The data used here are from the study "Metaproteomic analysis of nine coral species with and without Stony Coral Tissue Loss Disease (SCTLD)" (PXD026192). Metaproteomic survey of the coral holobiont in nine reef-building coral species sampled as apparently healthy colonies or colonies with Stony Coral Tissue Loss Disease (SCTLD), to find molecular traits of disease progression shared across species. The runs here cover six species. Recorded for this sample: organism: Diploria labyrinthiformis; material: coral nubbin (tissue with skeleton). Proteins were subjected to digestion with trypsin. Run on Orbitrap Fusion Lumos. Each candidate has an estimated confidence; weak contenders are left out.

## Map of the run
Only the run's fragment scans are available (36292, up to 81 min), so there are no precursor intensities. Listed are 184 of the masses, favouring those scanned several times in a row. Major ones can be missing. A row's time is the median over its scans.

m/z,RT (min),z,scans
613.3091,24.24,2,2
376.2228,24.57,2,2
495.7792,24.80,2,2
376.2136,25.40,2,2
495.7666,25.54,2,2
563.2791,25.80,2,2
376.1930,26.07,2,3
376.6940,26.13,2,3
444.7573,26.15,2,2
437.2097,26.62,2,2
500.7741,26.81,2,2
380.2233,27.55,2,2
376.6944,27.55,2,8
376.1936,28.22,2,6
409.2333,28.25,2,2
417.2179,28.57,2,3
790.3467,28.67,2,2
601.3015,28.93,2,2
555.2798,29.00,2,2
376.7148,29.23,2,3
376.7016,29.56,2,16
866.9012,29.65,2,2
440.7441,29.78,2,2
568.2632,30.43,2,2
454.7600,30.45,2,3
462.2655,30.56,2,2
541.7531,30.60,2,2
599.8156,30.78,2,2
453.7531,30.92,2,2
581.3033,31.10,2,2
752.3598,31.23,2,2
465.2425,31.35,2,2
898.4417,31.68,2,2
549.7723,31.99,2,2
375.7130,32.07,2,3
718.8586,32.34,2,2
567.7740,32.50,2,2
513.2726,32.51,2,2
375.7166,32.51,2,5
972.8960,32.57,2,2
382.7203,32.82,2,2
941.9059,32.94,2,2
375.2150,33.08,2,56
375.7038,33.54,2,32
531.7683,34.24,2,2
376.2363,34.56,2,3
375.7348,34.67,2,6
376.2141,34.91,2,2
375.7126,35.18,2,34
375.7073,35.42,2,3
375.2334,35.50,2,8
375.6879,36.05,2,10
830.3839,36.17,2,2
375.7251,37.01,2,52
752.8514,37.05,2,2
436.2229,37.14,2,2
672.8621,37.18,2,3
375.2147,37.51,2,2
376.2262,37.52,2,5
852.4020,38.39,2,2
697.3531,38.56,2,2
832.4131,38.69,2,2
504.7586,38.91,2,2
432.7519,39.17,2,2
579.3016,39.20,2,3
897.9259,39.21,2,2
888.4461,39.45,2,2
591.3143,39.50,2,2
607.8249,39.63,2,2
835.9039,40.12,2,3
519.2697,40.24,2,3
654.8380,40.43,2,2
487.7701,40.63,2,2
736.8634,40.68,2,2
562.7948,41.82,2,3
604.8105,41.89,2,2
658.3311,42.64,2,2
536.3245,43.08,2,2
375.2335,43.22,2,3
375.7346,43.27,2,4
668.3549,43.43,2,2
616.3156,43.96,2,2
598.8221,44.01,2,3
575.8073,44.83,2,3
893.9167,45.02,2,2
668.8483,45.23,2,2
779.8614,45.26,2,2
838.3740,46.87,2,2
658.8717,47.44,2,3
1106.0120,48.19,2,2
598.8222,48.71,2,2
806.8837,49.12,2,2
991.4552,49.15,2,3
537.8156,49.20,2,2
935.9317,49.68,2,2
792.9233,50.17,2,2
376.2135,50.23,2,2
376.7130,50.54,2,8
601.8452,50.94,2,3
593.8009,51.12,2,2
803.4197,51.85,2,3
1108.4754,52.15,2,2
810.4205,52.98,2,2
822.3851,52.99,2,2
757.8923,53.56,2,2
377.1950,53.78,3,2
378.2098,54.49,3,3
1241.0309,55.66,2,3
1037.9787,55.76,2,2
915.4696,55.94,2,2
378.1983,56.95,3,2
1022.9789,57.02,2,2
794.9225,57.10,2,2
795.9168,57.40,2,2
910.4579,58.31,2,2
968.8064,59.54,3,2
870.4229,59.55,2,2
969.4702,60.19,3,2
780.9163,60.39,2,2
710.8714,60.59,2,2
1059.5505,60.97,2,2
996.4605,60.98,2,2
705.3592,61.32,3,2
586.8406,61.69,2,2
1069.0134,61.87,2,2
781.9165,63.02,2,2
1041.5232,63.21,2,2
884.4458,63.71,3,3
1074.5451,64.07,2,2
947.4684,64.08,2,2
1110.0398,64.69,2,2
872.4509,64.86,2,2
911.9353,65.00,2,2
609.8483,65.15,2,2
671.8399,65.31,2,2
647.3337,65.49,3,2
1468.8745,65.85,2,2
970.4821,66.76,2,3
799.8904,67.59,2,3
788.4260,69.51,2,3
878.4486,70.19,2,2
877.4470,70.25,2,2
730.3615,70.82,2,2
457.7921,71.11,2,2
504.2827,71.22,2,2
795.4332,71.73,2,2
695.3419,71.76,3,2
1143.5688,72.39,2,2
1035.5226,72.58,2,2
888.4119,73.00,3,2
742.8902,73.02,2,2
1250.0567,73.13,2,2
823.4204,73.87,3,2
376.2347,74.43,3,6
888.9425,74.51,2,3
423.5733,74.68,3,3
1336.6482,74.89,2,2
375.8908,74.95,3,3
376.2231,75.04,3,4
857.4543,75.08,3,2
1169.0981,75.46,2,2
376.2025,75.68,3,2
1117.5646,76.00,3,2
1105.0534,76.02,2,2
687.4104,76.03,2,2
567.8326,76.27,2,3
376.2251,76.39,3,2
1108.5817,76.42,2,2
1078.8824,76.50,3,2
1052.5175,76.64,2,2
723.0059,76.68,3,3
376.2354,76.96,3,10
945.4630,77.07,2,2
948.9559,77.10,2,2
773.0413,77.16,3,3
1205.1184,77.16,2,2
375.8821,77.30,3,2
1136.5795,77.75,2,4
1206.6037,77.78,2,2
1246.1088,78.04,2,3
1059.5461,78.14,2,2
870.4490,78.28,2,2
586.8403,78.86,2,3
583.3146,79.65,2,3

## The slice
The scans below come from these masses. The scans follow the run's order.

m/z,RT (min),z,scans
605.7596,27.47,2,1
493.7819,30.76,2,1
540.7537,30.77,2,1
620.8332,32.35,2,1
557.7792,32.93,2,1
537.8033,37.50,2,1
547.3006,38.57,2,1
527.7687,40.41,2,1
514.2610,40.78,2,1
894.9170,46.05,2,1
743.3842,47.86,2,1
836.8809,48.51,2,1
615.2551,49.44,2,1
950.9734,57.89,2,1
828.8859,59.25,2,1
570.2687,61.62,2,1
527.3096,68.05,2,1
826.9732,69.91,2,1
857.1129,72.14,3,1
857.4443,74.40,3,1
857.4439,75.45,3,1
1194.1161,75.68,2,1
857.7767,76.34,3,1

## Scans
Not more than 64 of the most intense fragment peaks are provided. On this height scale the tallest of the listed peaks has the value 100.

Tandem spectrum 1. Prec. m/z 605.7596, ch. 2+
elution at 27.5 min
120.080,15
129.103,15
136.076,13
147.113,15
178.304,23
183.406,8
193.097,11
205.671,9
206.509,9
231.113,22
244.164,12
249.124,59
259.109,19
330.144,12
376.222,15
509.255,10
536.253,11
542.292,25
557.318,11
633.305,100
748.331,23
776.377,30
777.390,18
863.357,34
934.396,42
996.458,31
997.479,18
Peak labels: 147.113 [y1 +K], 376.222 [y4 +ASA], 536.253 [y5 +C(+57.02)], 633.305 [y6 +P], 748.331 [y7 +D], 863.357 [y8 +D], 934.396 [y9 +A], 129.103 [y1-18], 259.109 [b2-18], 330.144 [b3-18], 249.124 [a2], 120.080 [imm F]
Possible peptides:
  EFADDPC(+57.02)ASAK [near certain]

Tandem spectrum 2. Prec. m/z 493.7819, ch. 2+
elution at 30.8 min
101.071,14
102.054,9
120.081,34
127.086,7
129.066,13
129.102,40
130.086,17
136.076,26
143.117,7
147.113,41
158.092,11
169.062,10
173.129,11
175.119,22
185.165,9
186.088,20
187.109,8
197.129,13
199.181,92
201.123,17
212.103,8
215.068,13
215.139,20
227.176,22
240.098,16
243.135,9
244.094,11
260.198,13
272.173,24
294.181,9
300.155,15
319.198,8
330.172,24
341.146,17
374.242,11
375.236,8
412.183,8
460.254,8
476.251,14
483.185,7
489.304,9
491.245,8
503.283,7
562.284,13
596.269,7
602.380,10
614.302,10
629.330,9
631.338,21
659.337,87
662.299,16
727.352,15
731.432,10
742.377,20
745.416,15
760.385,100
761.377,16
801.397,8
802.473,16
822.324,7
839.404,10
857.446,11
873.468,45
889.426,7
Peak labels: 147.113 [y1 +K], 260.198 [y2 +L], 374.242 [y3 +N], 503.283 [y4 +E], 631.338 [y5 +Q], 760.385 [y6 +E], 873.468 [y7 +L], 227.176 [b2 +LL], 129.102 [y1-18], 130.086 [y1-17], 742.377 [y6-18], 199.181 [a2], 101.071 [imm Q], 102.054 [imm E]
Possible peptides:
  LLEQENLK [near certain]

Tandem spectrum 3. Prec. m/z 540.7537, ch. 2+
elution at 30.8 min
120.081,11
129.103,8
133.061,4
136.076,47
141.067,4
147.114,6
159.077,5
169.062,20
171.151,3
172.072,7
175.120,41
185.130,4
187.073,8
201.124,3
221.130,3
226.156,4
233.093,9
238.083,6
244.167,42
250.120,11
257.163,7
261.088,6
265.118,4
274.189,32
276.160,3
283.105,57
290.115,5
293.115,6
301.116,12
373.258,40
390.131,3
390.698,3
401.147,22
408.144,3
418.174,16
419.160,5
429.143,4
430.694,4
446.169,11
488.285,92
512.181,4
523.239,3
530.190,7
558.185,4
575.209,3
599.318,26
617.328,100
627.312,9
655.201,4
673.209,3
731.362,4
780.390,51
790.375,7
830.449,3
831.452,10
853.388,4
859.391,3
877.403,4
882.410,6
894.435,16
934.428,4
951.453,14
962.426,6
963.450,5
Peak labels: 175.120 [y1 +R], 274.189 [y2 +V], 373.258 [y3 +V], 488.285 [y4 +D], 617.328 [y5 +E], 780.390 [y6 +Y], 390.698 [y6^2], 894.435 [y7 +N], 951.453 [y8 +G], 187.073 [b2 +EG], 301.116 [b3 +N], 257.163 [y2-17], 599.318 [y5-18], 877.403 [y7-17], 934.428 [y8-17], 169.062 [b2-18], 283.105 [b3-18], 446.169 [b4-18], 575.209 [b5-18], 159.077 [a2], 172.072 [int(GN)], 265.118 [int(YE-28)], 293.115 [int(YE)], 390.131 [int(YED-18)], 408.144 [int(YED)], 136.076 [imm Y]
Possible peptides:
  EGNYEDVVR [near certain]

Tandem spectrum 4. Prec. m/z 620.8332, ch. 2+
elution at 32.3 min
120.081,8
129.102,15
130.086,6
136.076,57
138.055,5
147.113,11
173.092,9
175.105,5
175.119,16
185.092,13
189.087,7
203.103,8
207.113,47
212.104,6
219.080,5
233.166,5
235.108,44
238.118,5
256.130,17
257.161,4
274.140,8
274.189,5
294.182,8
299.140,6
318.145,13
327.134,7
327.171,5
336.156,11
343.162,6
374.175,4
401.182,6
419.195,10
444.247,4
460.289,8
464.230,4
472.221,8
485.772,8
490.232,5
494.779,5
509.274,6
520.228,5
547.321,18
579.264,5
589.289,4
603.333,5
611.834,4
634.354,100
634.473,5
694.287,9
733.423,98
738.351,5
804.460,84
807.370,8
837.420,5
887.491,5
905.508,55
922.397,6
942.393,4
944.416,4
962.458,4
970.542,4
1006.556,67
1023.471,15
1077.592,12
Peak labels: 175.119 [y1 +R], 274.189 [y2 +V], 460.289 [y4 +SV], 547.321 [y5 +S], 634.354 [y6 +S], 733.423 [y7 +V], 804.460 [y8 +A], 905.508 [y9 +T], 1006.556 [y10 +T], 1077.592 [y11 +A], 235.108 [b2 +YA], 336.156 [b3 +T], 257.161 [y2-17], 887.491 [y9-18], 494.779 [y10-18^2], 318.145 [b3-18], 419.195 [b4-18], 490.232 [b5-18], 207.113 [a2], 173.092 [int(AT)], 185.092 [int(TT-18)], 203.103 [int(TT)], 256.130 [int(ATT-18)], 274.140 [int(ATT)], 136.076 [imm Y]
Possible peptides:
  YATTAVSSSVVR [near certain]

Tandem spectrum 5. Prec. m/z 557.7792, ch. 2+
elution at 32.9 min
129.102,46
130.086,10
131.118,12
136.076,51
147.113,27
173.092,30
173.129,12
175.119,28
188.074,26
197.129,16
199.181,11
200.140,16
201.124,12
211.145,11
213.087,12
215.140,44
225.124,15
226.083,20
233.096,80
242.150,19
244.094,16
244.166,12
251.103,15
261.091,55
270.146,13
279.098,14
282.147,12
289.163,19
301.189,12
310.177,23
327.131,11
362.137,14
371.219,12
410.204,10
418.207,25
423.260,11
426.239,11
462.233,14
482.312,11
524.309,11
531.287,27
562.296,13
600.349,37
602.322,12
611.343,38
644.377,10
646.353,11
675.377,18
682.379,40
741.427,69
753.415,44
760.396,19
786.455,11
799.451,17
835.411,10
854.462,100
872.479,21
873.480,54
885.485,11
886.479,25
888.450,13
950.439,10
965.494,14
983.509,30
Peak labels: 147.113 [y1 +K], 310.177 [y2 +Y], 423.260 [y3 +L], 524.309 [y4 +T], 611.343 [y5 +S], 682.379 [y6 +A], 753.415 [y7 +A], 854.462 [y8 +T], 983.509 [y9 +E], 261.091 [b2 +ME], 362.137 [b3 +T], 129.102 [y1-18], 130.086 [y1-17], 965.494 [y9-18], 950.439 [b9-18], 233.096 [a2], 136.076 [imm Y]
Possible peptides:
  METAASTLYK [near certain]

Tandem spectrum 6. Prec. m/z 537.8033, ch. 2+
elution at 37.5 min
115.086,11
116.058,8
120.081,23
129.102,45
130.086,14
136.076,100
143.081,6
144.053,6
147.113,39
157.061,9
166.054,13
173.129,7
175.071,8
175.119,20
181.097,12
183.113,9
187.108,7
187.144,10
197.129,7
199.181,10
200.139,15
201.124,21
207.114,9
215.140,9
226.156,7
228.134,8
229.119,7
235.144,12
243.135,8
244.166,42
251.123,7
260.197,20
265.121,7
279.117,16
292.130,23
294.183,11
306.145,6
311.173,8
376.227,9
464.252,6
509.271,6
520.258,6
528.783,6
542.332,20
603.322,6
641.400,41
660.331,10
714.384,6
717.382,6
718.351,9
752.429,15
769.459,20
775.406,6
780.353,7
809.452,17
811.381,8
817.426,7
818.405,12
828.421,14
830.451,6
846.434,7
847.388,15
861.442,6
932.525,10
Peak labels: 147.113 [y1 +K], 244.166 [y2 +P], 542.332 [y5 +ANL], 641.400 [y6 +V], 769.459 [y7 +Q], 932.525 [y8 +Y], 143.081 [b2 +AA], 306.145 [b3 +Y], 718.351 [b7], 129.102 [y1-18], 130.086 [y1-17], 226.156 [y2-18], 752.429 [y7-17], 115.086 [a2], 136.076 [imm Y]
Possible peptides:
  AAYQVANLPK [near certain]

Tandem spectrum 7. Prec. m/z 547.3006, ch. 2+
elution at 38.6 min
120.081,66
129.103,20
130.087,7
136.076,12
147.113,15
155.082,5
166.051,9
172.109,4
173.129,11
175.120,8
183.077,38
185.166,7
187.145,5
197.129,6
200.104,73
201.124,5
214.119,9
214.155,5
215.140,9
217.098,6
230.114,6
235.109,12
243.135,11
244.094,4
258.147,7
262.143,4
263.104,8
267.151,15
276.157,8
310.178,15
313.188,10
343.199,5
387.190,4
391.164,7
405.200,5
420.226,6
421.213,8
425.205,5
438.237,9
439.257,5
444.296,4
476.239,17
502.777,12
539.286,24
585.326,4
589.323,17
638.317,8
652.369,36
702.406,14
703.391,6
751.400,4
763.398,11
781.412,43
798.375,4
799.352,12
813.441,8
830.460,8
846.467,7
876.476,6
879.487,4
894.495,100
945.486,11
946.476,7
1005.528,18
Peak labels: 147.113 [y1 +K], 310.178 [y2 +Y], 438.237 [y3 +Q], 539.286 [y4 +T], 652.369 [y5 +L], 781.412 [y6 +E], 894.495 [y7 +L], 200.104 [b2 +AQ], 313.188 [b3 +L], 129.103 [y1-18], 130.087 [y1-17], 420.226 [y3-18], 421.213 [y3-17], 763.398 [y6-18], 1005.528 [y8-17], 502.777 [y8-18^2], 183.077 [b2-17], 425.205 [b4-17], 172.109 [a2], 187.145 [int(LT-28)], 197.129 [int(LT-18)], 215.140 [int(LT)], 230.114 [int(TQ)], 243.135 [int(LE)], 343.199 [int(LTQ)], 136.076 [imm Y]
Possible peptides:
  AQLELTQYK [near certain]

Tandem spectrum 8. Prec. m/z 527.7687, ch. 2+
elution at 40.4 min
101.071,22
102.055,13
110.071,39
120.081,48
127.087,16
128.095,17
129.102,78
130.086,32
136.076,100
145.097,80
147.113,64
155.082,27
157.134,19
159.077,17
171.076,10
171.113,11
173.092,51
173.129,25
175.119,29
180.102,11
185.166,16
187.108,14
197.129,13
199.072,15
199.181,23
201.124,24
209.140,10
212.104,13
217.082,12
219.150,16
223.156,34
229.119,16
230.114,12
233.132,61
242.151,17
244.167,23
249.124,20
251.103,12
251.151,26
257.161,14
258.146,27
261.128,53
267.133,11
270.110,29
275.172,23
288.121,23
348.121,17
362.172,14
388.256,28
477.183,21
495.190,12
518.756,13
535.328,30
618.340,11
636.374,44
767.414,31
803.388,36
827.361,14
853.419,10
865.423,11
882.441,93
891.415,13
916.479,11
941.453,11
Peak labels: 147.113 [y1 +K], 275.172 [y2 +Q], 388.256 [y3 +L], 535.328 [y4 +F], 636.374 [y5 +T], 767.414 [y6 +M], 882.441 [y7 +D], 173.092 [b2 +AT], 288.121 [b3 +D], 129.102 [y1-18], 130.086 [y1-17], 257.161 [y2-18], 258.146 [y2-17], 865.423 [y7-17], 155.082 [b2-18], 270.110 [b3-18], 145.097 [a2], 348.121 [int(TDM)], 495.190 [int(DMTF)], 101.071 [imm Q], 120.081 [imm F]
Possible peptides:
  ATDMTFLQK [near certain]

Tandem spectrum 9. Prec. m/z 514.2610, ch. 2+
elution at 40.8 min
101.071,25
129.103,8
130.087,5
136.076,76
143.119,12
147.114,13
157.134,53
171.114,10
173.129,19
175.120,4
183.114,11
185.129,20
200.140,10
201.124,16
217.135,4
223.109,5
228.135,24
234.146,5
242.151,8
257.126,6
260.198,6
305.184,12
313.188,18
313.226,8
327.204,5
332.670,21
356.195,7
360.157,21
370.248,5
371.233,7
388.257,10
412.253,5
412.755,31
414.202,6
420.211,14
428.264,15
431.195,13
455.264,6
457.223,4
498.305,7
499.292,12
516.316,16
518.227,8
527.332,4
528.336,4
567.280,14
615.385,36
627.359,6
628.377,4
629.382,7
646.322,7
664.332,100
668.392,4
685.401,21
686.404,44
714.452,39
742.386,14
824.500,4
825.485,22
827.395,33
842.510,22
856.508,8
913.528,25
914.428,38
Peak labels: 147.114 [y1 +K], 234.146 [y2 +S], 305.184 [y3 +A], 420.211 [y4 +D], 567.280 [y5 +F], 664.332 [y6 +P], 332.670 [y6^2], 827.395 [y7 +Y], 414.202 [y7^2], 914.428 [y8 +S], 201.124 [b2 +IS], 129.103 [y1-18], 130.087 [y1-17], 646.322 [y6-18], 183.114 [b2-18], 173.129 [a2], 360.157 [int(PFD)], 431.195 [int(PFDA)], 518.227 [int(PFDAS)], 136.076 [imm Y]
Possible peptides:
  ISYPFDASK [near certain]

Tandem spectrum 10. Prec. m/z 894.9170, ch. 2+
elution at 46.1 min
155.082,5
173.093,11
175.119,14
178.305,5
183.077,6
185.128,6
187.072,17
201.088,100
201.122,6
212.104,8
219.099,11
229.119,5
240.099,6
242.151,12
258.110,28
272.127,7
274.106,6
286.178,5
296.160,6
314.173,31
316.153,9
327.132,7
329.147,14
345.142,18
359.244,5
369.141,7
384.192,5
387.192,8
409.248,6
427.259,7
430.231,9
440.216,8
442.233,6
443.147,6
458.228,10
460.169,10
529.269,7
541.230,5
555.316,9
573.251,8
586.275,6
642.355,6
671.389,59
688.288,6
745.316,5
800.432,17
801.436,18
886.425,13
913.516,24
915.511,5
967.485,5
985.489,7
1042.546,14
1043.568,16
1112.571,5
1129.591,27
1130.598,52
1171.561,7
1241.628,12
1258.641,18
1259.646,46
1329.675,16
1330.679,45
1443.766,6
Peak labels: 219.099 [y2 +EA], 201.088 [b2 +EA], 314.173 [b3 +I], 427.259 [b4 +I], 555.316 [b5 +Q], 642.355 [b6 +S], 886.425 [b8 +ED], 985.489 [b9 +V], 1171.561 [b11 +GE], 272.127 [y3-18], 329.147 [y4-18], 183.077 [b2-18], 296.160 [b3-18], 409.248 [b4-18], 967.485 [b9-18], 173.093 [a2], 286.178 [a3], 240.099 [int(GEA-18)], 258.110 [int(GEA)], 327.132 [int(QSE-18)], 345.142 [int(QSE)], 458.228 [int(IQSE)], 460.169 [int(QSED)]
Possible peptides:
  EAIIQSEDVGEAAEGAEA [near certain]

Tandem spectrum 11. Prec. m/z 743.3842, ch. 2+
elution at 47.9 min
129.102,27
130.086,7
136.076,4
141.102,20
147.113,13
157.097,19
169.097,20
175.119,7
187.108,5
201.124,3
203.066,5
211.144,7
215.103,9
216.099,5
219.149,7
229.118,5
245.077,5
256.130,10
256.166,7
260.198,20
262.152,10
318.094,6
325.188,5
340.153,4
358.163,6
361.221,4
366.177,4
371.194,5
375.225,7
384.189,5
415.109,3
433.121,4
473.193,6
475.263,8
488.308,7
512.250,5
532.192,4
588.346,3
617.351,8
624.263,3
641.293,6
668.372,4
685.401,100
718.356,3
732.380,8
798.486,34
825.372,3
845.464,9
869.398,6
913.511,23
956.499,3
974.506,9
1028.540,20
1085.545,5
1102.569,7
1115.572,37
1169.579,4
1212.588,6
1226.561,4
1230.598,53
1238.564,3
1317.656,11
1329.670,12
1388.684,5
Peak labels: 147.113 [y1 +K], 260.198 [y2 +L], 375.225 [y3 +D], 488.308 [y4 +L], 617.351 [y5 +E], 732.380 [y6 +D], 845.464 [y7 +L], 974.506 [y8 +E], 1102.569 [y9 +Q], 1317.656 [y11 +SQ], 1388.684 [y12 +A], 169.097 [b2 +PA], 256.130 [b3 +S], 384.189 [b4 +Q], 512.250 [b5 +Q], 641.293 [b6 +E], 869.398 [b8 +LD], 1226.561 [b11 +ELD], 129.102 [y1-18], 130.086 [y1-17], 956.499 [y8-18], 1085.545 [y9-17], 366.177 [b4-18], 624.263 [b6-17], 141.102 [a2], 340.153 [int(ELD-18)], 358.163 [int(ELD)], 371.194 [int(QEL)], 473.193 [int(DELD)]
Possible peptides:
  PASQQELDELDLK [very likely]

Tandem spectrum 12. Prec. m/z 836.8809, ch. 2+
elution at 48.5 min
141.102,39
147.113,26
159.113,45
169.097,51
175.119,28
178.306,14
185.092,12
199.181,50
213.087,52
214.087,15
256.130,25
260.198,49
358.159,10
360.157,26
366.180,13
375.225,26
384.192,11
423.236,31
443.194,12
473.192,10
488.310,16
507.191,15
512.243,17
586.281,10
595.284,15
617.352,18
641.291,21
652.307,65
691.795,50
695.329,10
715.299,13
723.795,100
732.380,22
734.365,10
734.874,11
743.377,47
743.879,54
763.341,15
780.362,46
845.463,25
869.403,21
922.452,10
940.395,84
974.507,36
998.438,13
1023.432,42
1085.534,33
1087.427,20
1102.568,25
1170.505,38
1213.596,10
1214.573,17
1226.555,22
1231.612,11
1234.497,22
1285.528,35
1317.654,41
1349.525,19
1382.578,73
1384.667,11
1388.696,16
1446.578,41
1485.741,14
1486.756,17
Peak labels: 175.119 [y1 +R], 423.236 [y3 +FT], 595.284 [y5 +GD], 652.307 [y6 +G], 780.362 [y7 +Q], 940.395 [y8 +C(+57.02)], 1087.427 [y9 +M(+15.99)], 1234.497 [y10 +F], 1349.525 [y11 +D], 1446.578 [y12 +P], 723.795 [y12^2], 763.341 [y7-17], 1023.432 [y9-64], 1170.505 [y10-64], 1285.528 [y11-64], 1382.578 [y12-64], 691.795 [y12-64^2], 199.181 [a2], 360.157 [int(PDF)], 507.191 [int(PDFM(+15.99))]
Possible peptides:
  IIPDFM(+15.99)C(+57.02)QGGDFTR [near certain]

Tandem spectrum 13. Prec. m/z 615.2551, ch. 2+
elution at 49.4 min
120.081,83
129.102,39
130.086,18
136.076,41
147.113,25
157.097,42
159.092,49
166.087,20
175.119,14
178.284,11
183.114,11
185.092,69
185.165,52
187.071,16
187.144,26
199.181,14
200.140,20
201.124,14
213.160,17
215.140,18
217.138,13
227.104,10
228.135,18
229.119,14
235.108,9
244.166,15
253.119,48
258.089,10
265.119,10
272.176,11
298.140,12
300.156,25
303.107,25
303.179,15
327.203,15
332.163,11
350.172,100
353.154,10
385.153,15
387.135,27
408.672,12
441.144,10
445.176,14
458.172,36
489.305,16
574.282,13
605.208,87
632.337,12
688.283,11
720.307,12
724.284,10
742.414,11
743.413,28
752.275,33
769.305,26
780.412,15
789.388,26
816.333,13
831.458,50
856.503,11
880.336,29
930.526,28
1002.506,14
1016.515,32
Peak labels: 166.087 [y1 +F], 253.119 [y2 +S], 350.172 [y3 +P], 258.089 [b2 +C(+57.02)P], 387.135 [b3 +E], 458.172 [b4 +A], 605.208 [b5 +M(+15.99)], 752.275 [b6 +F], 880.336 [b7 +Q], 235.108 [y2-18], 332.163 [y3-18], 816.333 [b7-64], 724.284 [a6], 298.140 [int(PEA)], 445.176 [int(PEAM(+15.99))], 720.307 [int(PEAM(+15.99)FQ)], 120.081 [imm F]
Possible peptides:
  C(+57.02)PEAM(+15.99)FQPSF [near certain]

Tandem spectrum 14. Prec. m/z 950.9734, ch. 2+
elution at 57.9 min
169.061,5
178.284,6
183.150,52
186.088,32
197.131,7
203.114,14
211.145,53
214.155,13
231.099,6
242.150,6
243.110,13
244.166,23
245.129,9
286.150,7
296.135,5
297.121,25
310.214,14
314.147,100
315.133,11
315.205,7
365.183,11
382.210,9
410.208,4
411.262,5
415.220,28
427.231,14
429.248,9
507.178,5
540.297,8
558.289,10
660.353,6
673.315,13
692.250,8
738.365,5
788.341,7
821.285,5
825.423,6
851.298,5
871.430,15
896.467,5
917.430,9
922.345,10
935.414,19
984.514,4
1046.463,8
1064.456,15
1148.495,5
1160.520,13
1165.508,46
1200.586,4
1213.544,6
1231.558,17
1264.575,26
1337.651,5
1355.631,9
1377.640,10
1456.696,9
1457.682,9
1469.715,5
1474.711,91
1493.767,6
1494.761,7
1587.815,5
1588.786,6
Peak labels: 244.166 [y2 +PK], 315.205 [y3 +A], 429.248 [y4 +N], 558.289 [y5 +E], 673.315 [y6 +D], 788.341 [y7 +N(+0.98)], 935.414 [y8 +F], 1064.456 [y9 +E], 1165.508 [y10 +T], 1264.575 [y11 +V], 1474.711 [y13 +PL], 1587.815 [y14 +L], 186.088 [b2 +AN], 314.147 [b3 +Q], 427.231 [b4 +L], 1456.696 [y13-18], 1457.682 [y13-17], 169.061 [b2-17], 296.135 [b3-18], 297.121 [b3-17], 410.208 [b4-17], 286.150 [a3], 183.150 [int(LP-28)], 211.145 [int(LP)], 214.155 [int(QL-28)], 231.099 [int(TE)], 242.150 [int(QL)], 243.110 [int(NQ)], 310.214 [int(PLV)], 315.133 [int(ENA)], 411.262 [int(PLVT)]
Possible peptides:
  ANQLPLVTEFN(+0.98)DENAPK [near certain]

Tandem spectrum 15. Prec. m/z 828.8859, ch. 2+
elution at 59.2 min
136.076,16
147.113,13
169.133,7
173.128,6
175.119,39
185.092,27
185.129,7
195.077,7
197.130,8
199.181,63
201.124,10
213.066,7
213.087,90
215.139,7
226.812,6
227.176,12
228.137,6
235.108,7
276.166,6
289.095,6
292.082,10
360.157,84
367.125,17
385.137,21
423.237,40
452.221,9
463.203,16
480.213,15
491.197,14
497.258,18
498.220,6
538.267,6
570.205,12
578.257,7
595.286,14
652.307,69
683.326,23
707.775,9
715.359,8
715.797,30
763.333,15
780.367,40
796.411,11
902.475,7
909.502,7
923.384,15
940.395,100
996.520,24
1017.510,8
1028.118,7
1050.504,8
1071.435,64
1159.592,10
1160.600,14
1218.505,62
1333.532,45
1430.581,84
Compared with scan 12, the neutral mass is about 15.99 Da lighter. Recurring here: scan 12's y1, y3, y5, y6, y7 and y8. Moved by the same mass, divided by the ion's charge: that scan's y9 to 1071.435, y10 to 1218.505, y11 to 1333.532, y12 to 1430.581, y12^2 to 715.797.
Peak labels: 175.119 [y1 +R], 276.166 [y2 +T], 423.237 [y3 +F], 538.267 [y4 +D], 595.286 [y5 +G], 652.307 [y6 +G], 780.367 [y7 +Q], 940.395 [y8 +C(+57.02)], 1071.435 [y9 +M], 1218.505 [y10 +F], 1333.532 [y11 +D], 1430.581 [y12 +P], 715.797 [y12^2], 227.176 [b2 +II], 578.257 [y5-17], 763.333 [y7-17], 199.181 [a2], 185.092 [int(PD-28)], 213.087 [int(PD)], 289.095 [int(C(+57.02)Q)], 292.082 [int(MC(+57.02))], 360.157 [int(PDF)], 491.197 [int(PDFM)]
Possible peptides:
  IIPDFMC(+57.02)QGGDFTR [near certain]

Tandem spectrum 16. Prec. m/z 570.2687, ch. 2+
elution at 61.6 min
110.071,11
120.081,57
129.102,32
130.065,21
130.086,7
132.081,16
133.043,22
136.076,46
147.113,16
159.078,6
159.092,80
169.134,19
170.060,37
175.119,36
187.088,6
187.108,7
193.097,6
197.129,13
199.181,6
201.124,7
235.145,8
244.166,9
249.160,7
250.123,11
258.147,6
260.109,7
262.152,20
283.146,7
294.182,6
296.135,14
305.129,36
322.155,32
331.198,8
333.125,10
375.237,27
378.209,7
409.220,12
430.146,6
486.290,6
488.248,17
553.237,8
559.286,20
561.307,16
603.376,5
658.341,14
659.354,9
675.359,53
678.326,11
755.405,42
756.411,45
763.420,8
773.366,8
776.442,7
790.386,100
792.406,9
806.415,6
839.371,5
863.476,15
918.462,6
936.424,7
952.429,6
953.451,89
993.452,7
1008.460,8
Peak labels: 175.119 [y1 +R], 262.152 [y2 +S], 375.237 [y3 +L], 675.359 [y5 +NW], 790.386 [y6 +D], 953.451 [y7 +Y], 773.366 [y6-17], 936.424 [y7-17], 322.155 [a2], 201.124 [int(LS)], 136.076 [imm Y], 159.092 [imm W]
Possible peptides:
  WYDNWLSR [near certain]

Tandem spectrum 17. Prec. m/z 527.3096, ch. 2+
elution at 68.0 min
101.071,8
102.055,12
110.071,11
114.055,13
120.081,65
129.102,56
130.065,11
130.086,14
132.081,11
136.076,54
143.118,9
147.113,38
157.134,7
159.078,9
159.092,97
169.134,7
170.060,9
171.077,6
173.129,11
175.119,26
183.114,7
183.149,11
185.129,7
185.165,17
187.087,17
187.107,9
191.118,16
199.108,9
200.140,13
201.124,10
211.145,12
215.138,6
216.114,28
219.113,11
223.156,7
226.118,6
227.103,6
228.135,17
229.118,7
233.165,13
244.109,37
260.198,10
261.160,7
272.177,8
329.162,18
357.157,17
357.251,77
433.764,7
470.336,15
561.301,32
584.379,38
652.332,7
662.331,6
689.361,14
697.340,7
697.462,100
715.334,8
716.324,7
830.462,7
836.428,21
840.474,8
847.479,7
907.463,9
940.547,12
Peak labels: 147.113 [y1 +K], 260.198 [y2 +L], 357.251 [y3 +P], 470.336 [y4 +L], 584.379 [y5 +N], 697.462 [y6 +I], 114.055 [b1 +(+42.01)-A], 171.077 [b2 +G], 357.157 [b3 +W], 129.102 [y1-18], 130.086 [y1-17], 433.764 [y7-17^2], 329.162 [a3], 159.092 [imm W]
Possible peptides:
  (+42.01)-AGWINLPLK [near certain]

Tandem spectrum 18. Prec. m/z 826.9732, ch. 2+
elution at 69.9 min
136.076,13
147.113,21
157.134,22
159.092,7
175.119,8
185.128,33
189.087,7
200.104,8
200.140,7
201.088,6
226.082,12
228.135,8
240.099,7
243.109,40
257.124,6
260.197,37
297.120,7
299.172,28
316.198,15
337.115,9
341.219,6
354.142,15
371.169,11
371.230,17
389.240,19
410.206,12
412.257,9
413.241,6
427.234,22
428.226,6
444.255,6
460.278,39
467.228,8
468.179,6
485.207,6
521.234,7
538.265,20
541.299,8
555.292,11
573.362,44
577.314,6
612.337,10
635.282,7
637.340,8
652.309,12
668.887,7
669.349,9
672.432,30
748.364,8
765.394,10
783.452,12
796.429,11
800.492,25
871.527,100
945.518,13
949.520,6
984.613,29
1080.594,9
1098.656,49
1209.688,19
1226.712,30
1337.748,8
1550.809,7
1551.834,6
Peak labels: 147.113 [y1 +K], 260.197 [y2 +L], 389.240 [y3 +E], 460.278 [y4 +A], 573.362 [y5 +L], 672.432 [y6 +V], 800.492 [y7 +Q], 871.527 [y8 +A], 984.613 [y9 +I], 1098.656 [y10 +N], 1226.712 [y11 +Q], 185.128 [b2 +LA], 299.172 [b3 +N], 427.234 [b4 +Q], 555.292 [b5 +Q], 1080.594 [b10], 371.230 [y3-18], 1209.688 [y11-17], 1337.748 [y12-17], 668.887 [y12-18^2], 410.206 [b4-17], 538.265 [b5-17], 652.309 [b6-17], 765.394 [b7-17], 157.134 [a2], 200.104 [int(AQ)], 200.140 [int(NI-28)], 201.088 [int(AE)], 228.135 [int(NI)], 243.109 [int(NQ)], 257.124 [int(QQ)], 341.219 [int(QVL)], 371.169 [int(NQQ)], 412.257 [int(IAQV)], 413.241 [int(VLAE)]
Possible peptides:
  LANQQNIAQVLAELK [near certain]

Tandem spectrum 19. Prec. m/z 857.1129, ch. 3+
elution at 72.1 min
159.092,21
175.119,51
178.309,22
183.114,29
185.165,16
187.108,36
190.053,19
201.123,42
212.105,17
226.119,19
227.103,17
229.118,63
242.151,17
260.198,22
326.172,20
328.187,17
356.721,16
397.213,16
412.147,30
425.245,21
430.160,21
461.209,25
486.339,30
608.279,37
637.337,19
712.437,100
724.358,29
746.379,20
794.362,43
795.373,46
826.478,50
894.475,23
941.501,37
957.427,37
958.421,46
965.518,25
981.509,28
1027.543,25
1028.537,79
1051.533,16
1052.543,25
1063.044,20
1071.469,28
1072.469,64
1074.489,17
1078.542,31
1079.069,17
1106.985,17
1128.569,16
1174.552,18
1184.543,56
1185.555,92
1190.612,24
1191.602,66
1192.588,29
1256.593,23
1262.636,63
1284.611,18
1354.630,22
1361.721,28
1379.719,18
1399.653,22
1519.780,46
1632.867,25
Peak labels: 175.119 [y1 +R], 486.339 [y4 +VVL], 712.437 [y6 +PE], 356.721 [y6^2], 826.478 [y7 +N], 1027.543 [y9 +SN], 1190.612 [y10 +Y], 229.118 [b2 +LD], 328.187 [b3 +V], 1051.533 [b10], 1379.719 [b14], 397.213 [b4-18], 1191.602 [b12-18], 1361.721 [b14-18], 201.123 [a2], 242.151 [int(AVA)], 326.172 [int(PEV)]
Possible peptides:
  LDVSPSTTHISAVAYSNNPEVVLR [very likely]

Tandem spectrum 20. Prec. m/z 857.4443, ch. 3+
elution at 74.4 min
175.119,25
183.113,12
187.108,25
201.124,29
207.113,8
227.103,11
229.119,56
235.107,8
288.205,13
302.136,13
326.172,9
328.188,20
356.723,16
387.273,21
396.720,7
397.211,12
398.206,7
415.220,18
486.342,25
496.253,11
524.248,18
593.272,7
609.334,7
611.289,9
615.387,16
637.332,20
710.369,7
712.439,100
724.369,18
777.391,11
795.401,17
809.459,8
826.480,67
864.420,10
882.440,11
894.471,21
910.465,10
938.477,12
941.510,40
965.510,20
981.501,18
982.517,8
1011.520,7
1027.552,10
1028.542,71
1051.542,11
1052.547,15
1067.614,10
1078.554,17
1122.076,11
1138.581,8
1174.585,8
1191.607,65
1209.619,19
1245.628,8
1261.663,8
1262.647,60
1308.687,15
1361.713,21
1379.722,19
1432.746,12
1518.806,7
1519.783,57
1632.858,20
Relative to scan 19, the neutral mass is about 0.99 Da heavier. Shared peaks include that scan's b3, b10, b14, y1, y4, y6, y6^2 and y7. Moved by the same mass: that scan's y9 to 1028.542, y10 to 1191.607.
Peak labels: 175.119 [y1 +R], 288.205 [y2 +L], 387.273 [y3 +V], 486.342 [y4 +V], 615.387 [y5 +E], 712.439 [y6 +P], 356.723 [y6^2], 826.480 [y7 +N], 941.510 [y8 +N(+0.98)], 1028.542 [y9 +S], 1191.607 [y10 +Y], 1262.647 [y11 +A], 1361.713 [y12 +V], 1432.746 [y13 +A], 1519.783 [y14 +S], 1632.858 [y15 +I], 1078.554 [y20^2], 1122.076 [y21^2 +S], 229.119 [b2 +LD], 328.188 [b3 +V], 415.220 [b4 +S], 1051.542 [b10], 1138.581 [b11 +S], 1209.619 [b12 +A], 1308.687 [b13 +V], 1379.722 [b14 +A], 809.459 [y7-17], 1011.520 [y9-17], 1174.585 [y10-17], 1245.628 [y11-17], 397.211 [b4-18], 864.420 [b17-17^2], 201.124 [a2], 187.108 [int(VS)], 207.113 [int(AY-28)], 227.103 [int(PE)], 235.107 [int(AY)], 302.136 [int(DVS)], 326.172 [int(PEV)], 524.248 [int(PSTTH)], 637.332 [int(PSTTHI)]
Possible peptides:
  LDVSPSTTHISAVAYSN(+0.98)NPEVVLR [near certain]

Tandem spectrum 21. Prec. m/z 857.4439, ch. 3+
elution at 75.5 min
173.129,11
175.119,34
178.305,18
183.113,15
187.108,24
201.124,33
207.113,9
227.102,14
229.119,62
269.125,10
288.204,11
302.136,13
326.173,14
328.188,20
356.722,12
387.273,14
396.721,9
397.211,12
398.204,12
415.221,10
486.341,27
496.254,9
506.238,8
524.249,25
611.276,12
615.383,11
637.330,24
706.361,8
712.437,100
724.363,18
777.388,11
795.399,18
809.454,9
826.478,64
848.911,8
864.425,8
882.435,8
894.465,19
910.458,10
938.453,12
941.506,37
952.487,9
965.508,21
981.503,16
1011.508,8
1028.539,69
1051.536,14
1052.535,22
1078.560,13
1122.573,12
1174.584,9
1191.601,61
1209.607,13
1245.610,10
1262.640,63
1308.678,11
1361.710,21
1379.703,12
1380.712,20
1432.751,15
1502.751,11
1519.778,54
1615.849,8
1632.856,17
Same precursor as scan 20. Shared peaks include scan 20's y9, y10, y11, y12, y13, y14, y15 and y20^2.
Peak labels: 175.119 [y1 +R], 288.204 [y2 +L], 387.273 [y3 +V], 486.341 [y4 +V], 615.383 [y5 +E], 712.437 [y6 +P], 356.722 [y6^2], 826.478 [y7 +N], 941.506 [y8 +N(+0.98)], 1028.539 [y9 +S], 1191.601 [y10 +Y], 1262.640 [y11 +A], 1361.710 [y12 +V], 1432.751 [y13 +A], 1519.778 [y14 +S], 1632.856 [y15 +I], 1078.560 [y20^2], 229.119 [b2 +LD], 328.188 [b3 +V], 415.221 [b4 +S], 938.453 [b9], 1051.536 [b10 +I], 1209.607 [b12 +SA], 1308.678 [b13 +V], 809.454 [y7-17], 1011.508 [y9-17], 1174.584 [y10-17], 1245.610 [y11-17], 1502.751 [y14-17], 1615.849 [y15-17], 397.211 [b4-18], 201.124 [a2], 187.108 [int(VS)], 227.102 [int(PE)], 302.136 [int(DVS)], 326.173 [int(PEV)], 524.249 [int(PSTTH)], 637.330 [int(PSTTHI)]
Possible peptides:
  LDVSPSTTHISAVAYSN(+0.98)NPEVVLR [near certain]

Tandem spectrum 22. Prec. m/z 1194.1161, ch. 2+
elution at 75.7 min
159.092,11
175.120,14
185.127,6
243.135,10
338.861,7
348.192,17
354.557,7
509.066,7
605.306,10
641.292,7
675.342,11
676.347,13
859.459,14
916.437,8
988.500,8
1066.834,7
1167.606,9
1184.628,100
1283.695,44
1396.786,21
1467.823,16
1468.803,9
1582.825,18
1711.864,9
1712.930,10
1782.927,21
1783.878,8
Peak labels: 175.120 [y1 +R], 675.342 [y6], 859.459 [y8 +AI], 988.500 [y9 +E], 1184.628 [y11 +PV], 1283.695 [y12 +V], 1396.786 [y13 +I], 1467.823 [y14 +A], 1582.825 [y15 +D], 1711.864 [y16 +E], 1782.927 [y17 +A], 185.127 [b2 +AL], 348.192 [b3 +Y], 605.306 [b5 +AW], 676.347 [b6 +A], 1167.606 [y11-17], 243.135 [int(IE)], 159.092 [imm W]
Possible peptides:
  ALYAWAEDAIVPVEAIGSNIER [near certain]

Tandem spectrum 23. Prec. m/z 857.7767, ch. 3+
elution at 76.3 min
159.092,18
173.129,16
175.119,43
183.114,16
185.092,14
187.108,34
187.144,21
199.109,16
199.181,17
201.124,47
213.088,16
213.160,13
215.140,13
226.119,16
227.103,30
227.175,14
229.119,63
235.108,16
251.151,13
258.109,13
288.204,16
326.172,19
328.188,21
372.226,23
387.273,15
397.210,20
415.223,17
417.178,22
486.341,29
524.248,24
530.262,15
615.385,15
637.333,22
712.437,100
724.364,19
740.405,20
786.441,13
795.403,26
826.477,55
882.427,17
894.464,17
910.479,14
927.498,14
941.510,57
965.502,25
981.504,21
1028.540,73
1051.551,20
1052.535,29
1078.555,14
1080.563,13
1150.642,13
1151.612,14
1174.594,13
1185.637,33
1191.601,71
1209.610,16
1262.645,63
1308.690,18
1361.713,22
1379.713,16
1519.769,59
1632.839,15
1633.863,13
Peak labels: 175.119 [y1 +R], 288.204 [y2 +L], 387.273 [y3 +V], 486.341 [y4 +V], 615.385 [y5 +E], 712.437 [y6 +P], 826.477 [y7 +N], 941.510 [y8 +N(+0.98)], 1028.540 [y9 +S], 1191.601 [y10 +Y], 1262.645 [y11 +A], 1361.713 [y12 +V], 1519.769 [y14 +SA], 1632.839 [y15 +I], 1078.555 [y20^2], 229.119 [b2 +LD], 328.188 [b3 +V], 415.223 [b4 +S], 1051.551 [b10], 1209.610 [b12 +SA], 1308.690 [b13 +V], 1379.713 [b14 +A], 1174.594 [y10-17], 397.210 [b4-18], 201.124 [a2], 185.092 [int(SP)], 187.108 [int(VS)], 199.109 [int(PE-28)], 213.160 [int(VL)], 227.103 [int(PE)], 235.108 [int(AY)], 251.151 [int(HI)], 326.172 [int(PEV)], 524.248 [int(PSTTH)], 637.333 [int(PSTTHI)]
Possible peptides:
  LDVSPSTTHISAVAYSN(+0.98)NPEVVLR as its M+1 isotope [very likely]

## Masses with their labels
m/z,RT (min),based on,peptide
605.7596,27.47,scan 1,EFADDPC(+57.02)ASAK
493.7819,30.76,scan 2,LLEQENLK
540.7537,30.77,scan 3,EGNYEDVVR
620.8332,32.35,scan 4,YATTAVSSSVVR
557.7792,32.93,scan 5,METAASTLYK
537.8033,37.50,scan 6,AAYQVANLPK
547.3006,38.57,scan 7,AQLELTQYK
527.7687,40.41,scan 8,ATDMTFLQK
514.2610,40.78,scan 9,ISYPFDASK
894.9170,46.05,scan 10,EAIIQSEDVGEAAEGAEA
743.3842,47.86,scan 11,PASQQELDELDLK
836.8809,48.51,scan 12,IIPDFM(+15.99)C(+57.02)QGGDFTR
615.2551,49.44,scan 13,C(+57.02)PEAM(+15.99)FQPSF
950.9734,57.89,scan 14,ANQLPLVTEFN(+0.98)DENAPK
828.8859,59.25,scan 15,IIPDFMC(+57.02)QGGDFTR
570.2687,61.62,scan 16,WYDNWLSR
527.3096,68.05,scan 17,(+42.01)-AGWINLPLK
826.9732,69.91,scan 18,LANQQNIAQVLAELK
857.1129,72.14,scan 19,LDVSPSTTHISAVAYSNNPEVVLR
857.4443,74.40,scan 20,LDVSPSTTHISAVAYSN(+0.98)NPEVVLR
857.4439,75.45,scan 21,LDVSPSTTHISAVAYSN(+0.98)NPEVVLR
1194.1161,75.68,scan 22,ALYAWAEDAIVPVEAIGSNIER
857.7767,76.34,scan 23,LDVSPSTTHISAVAYSN(+0.98)NPEVVLR as its M+1 isotope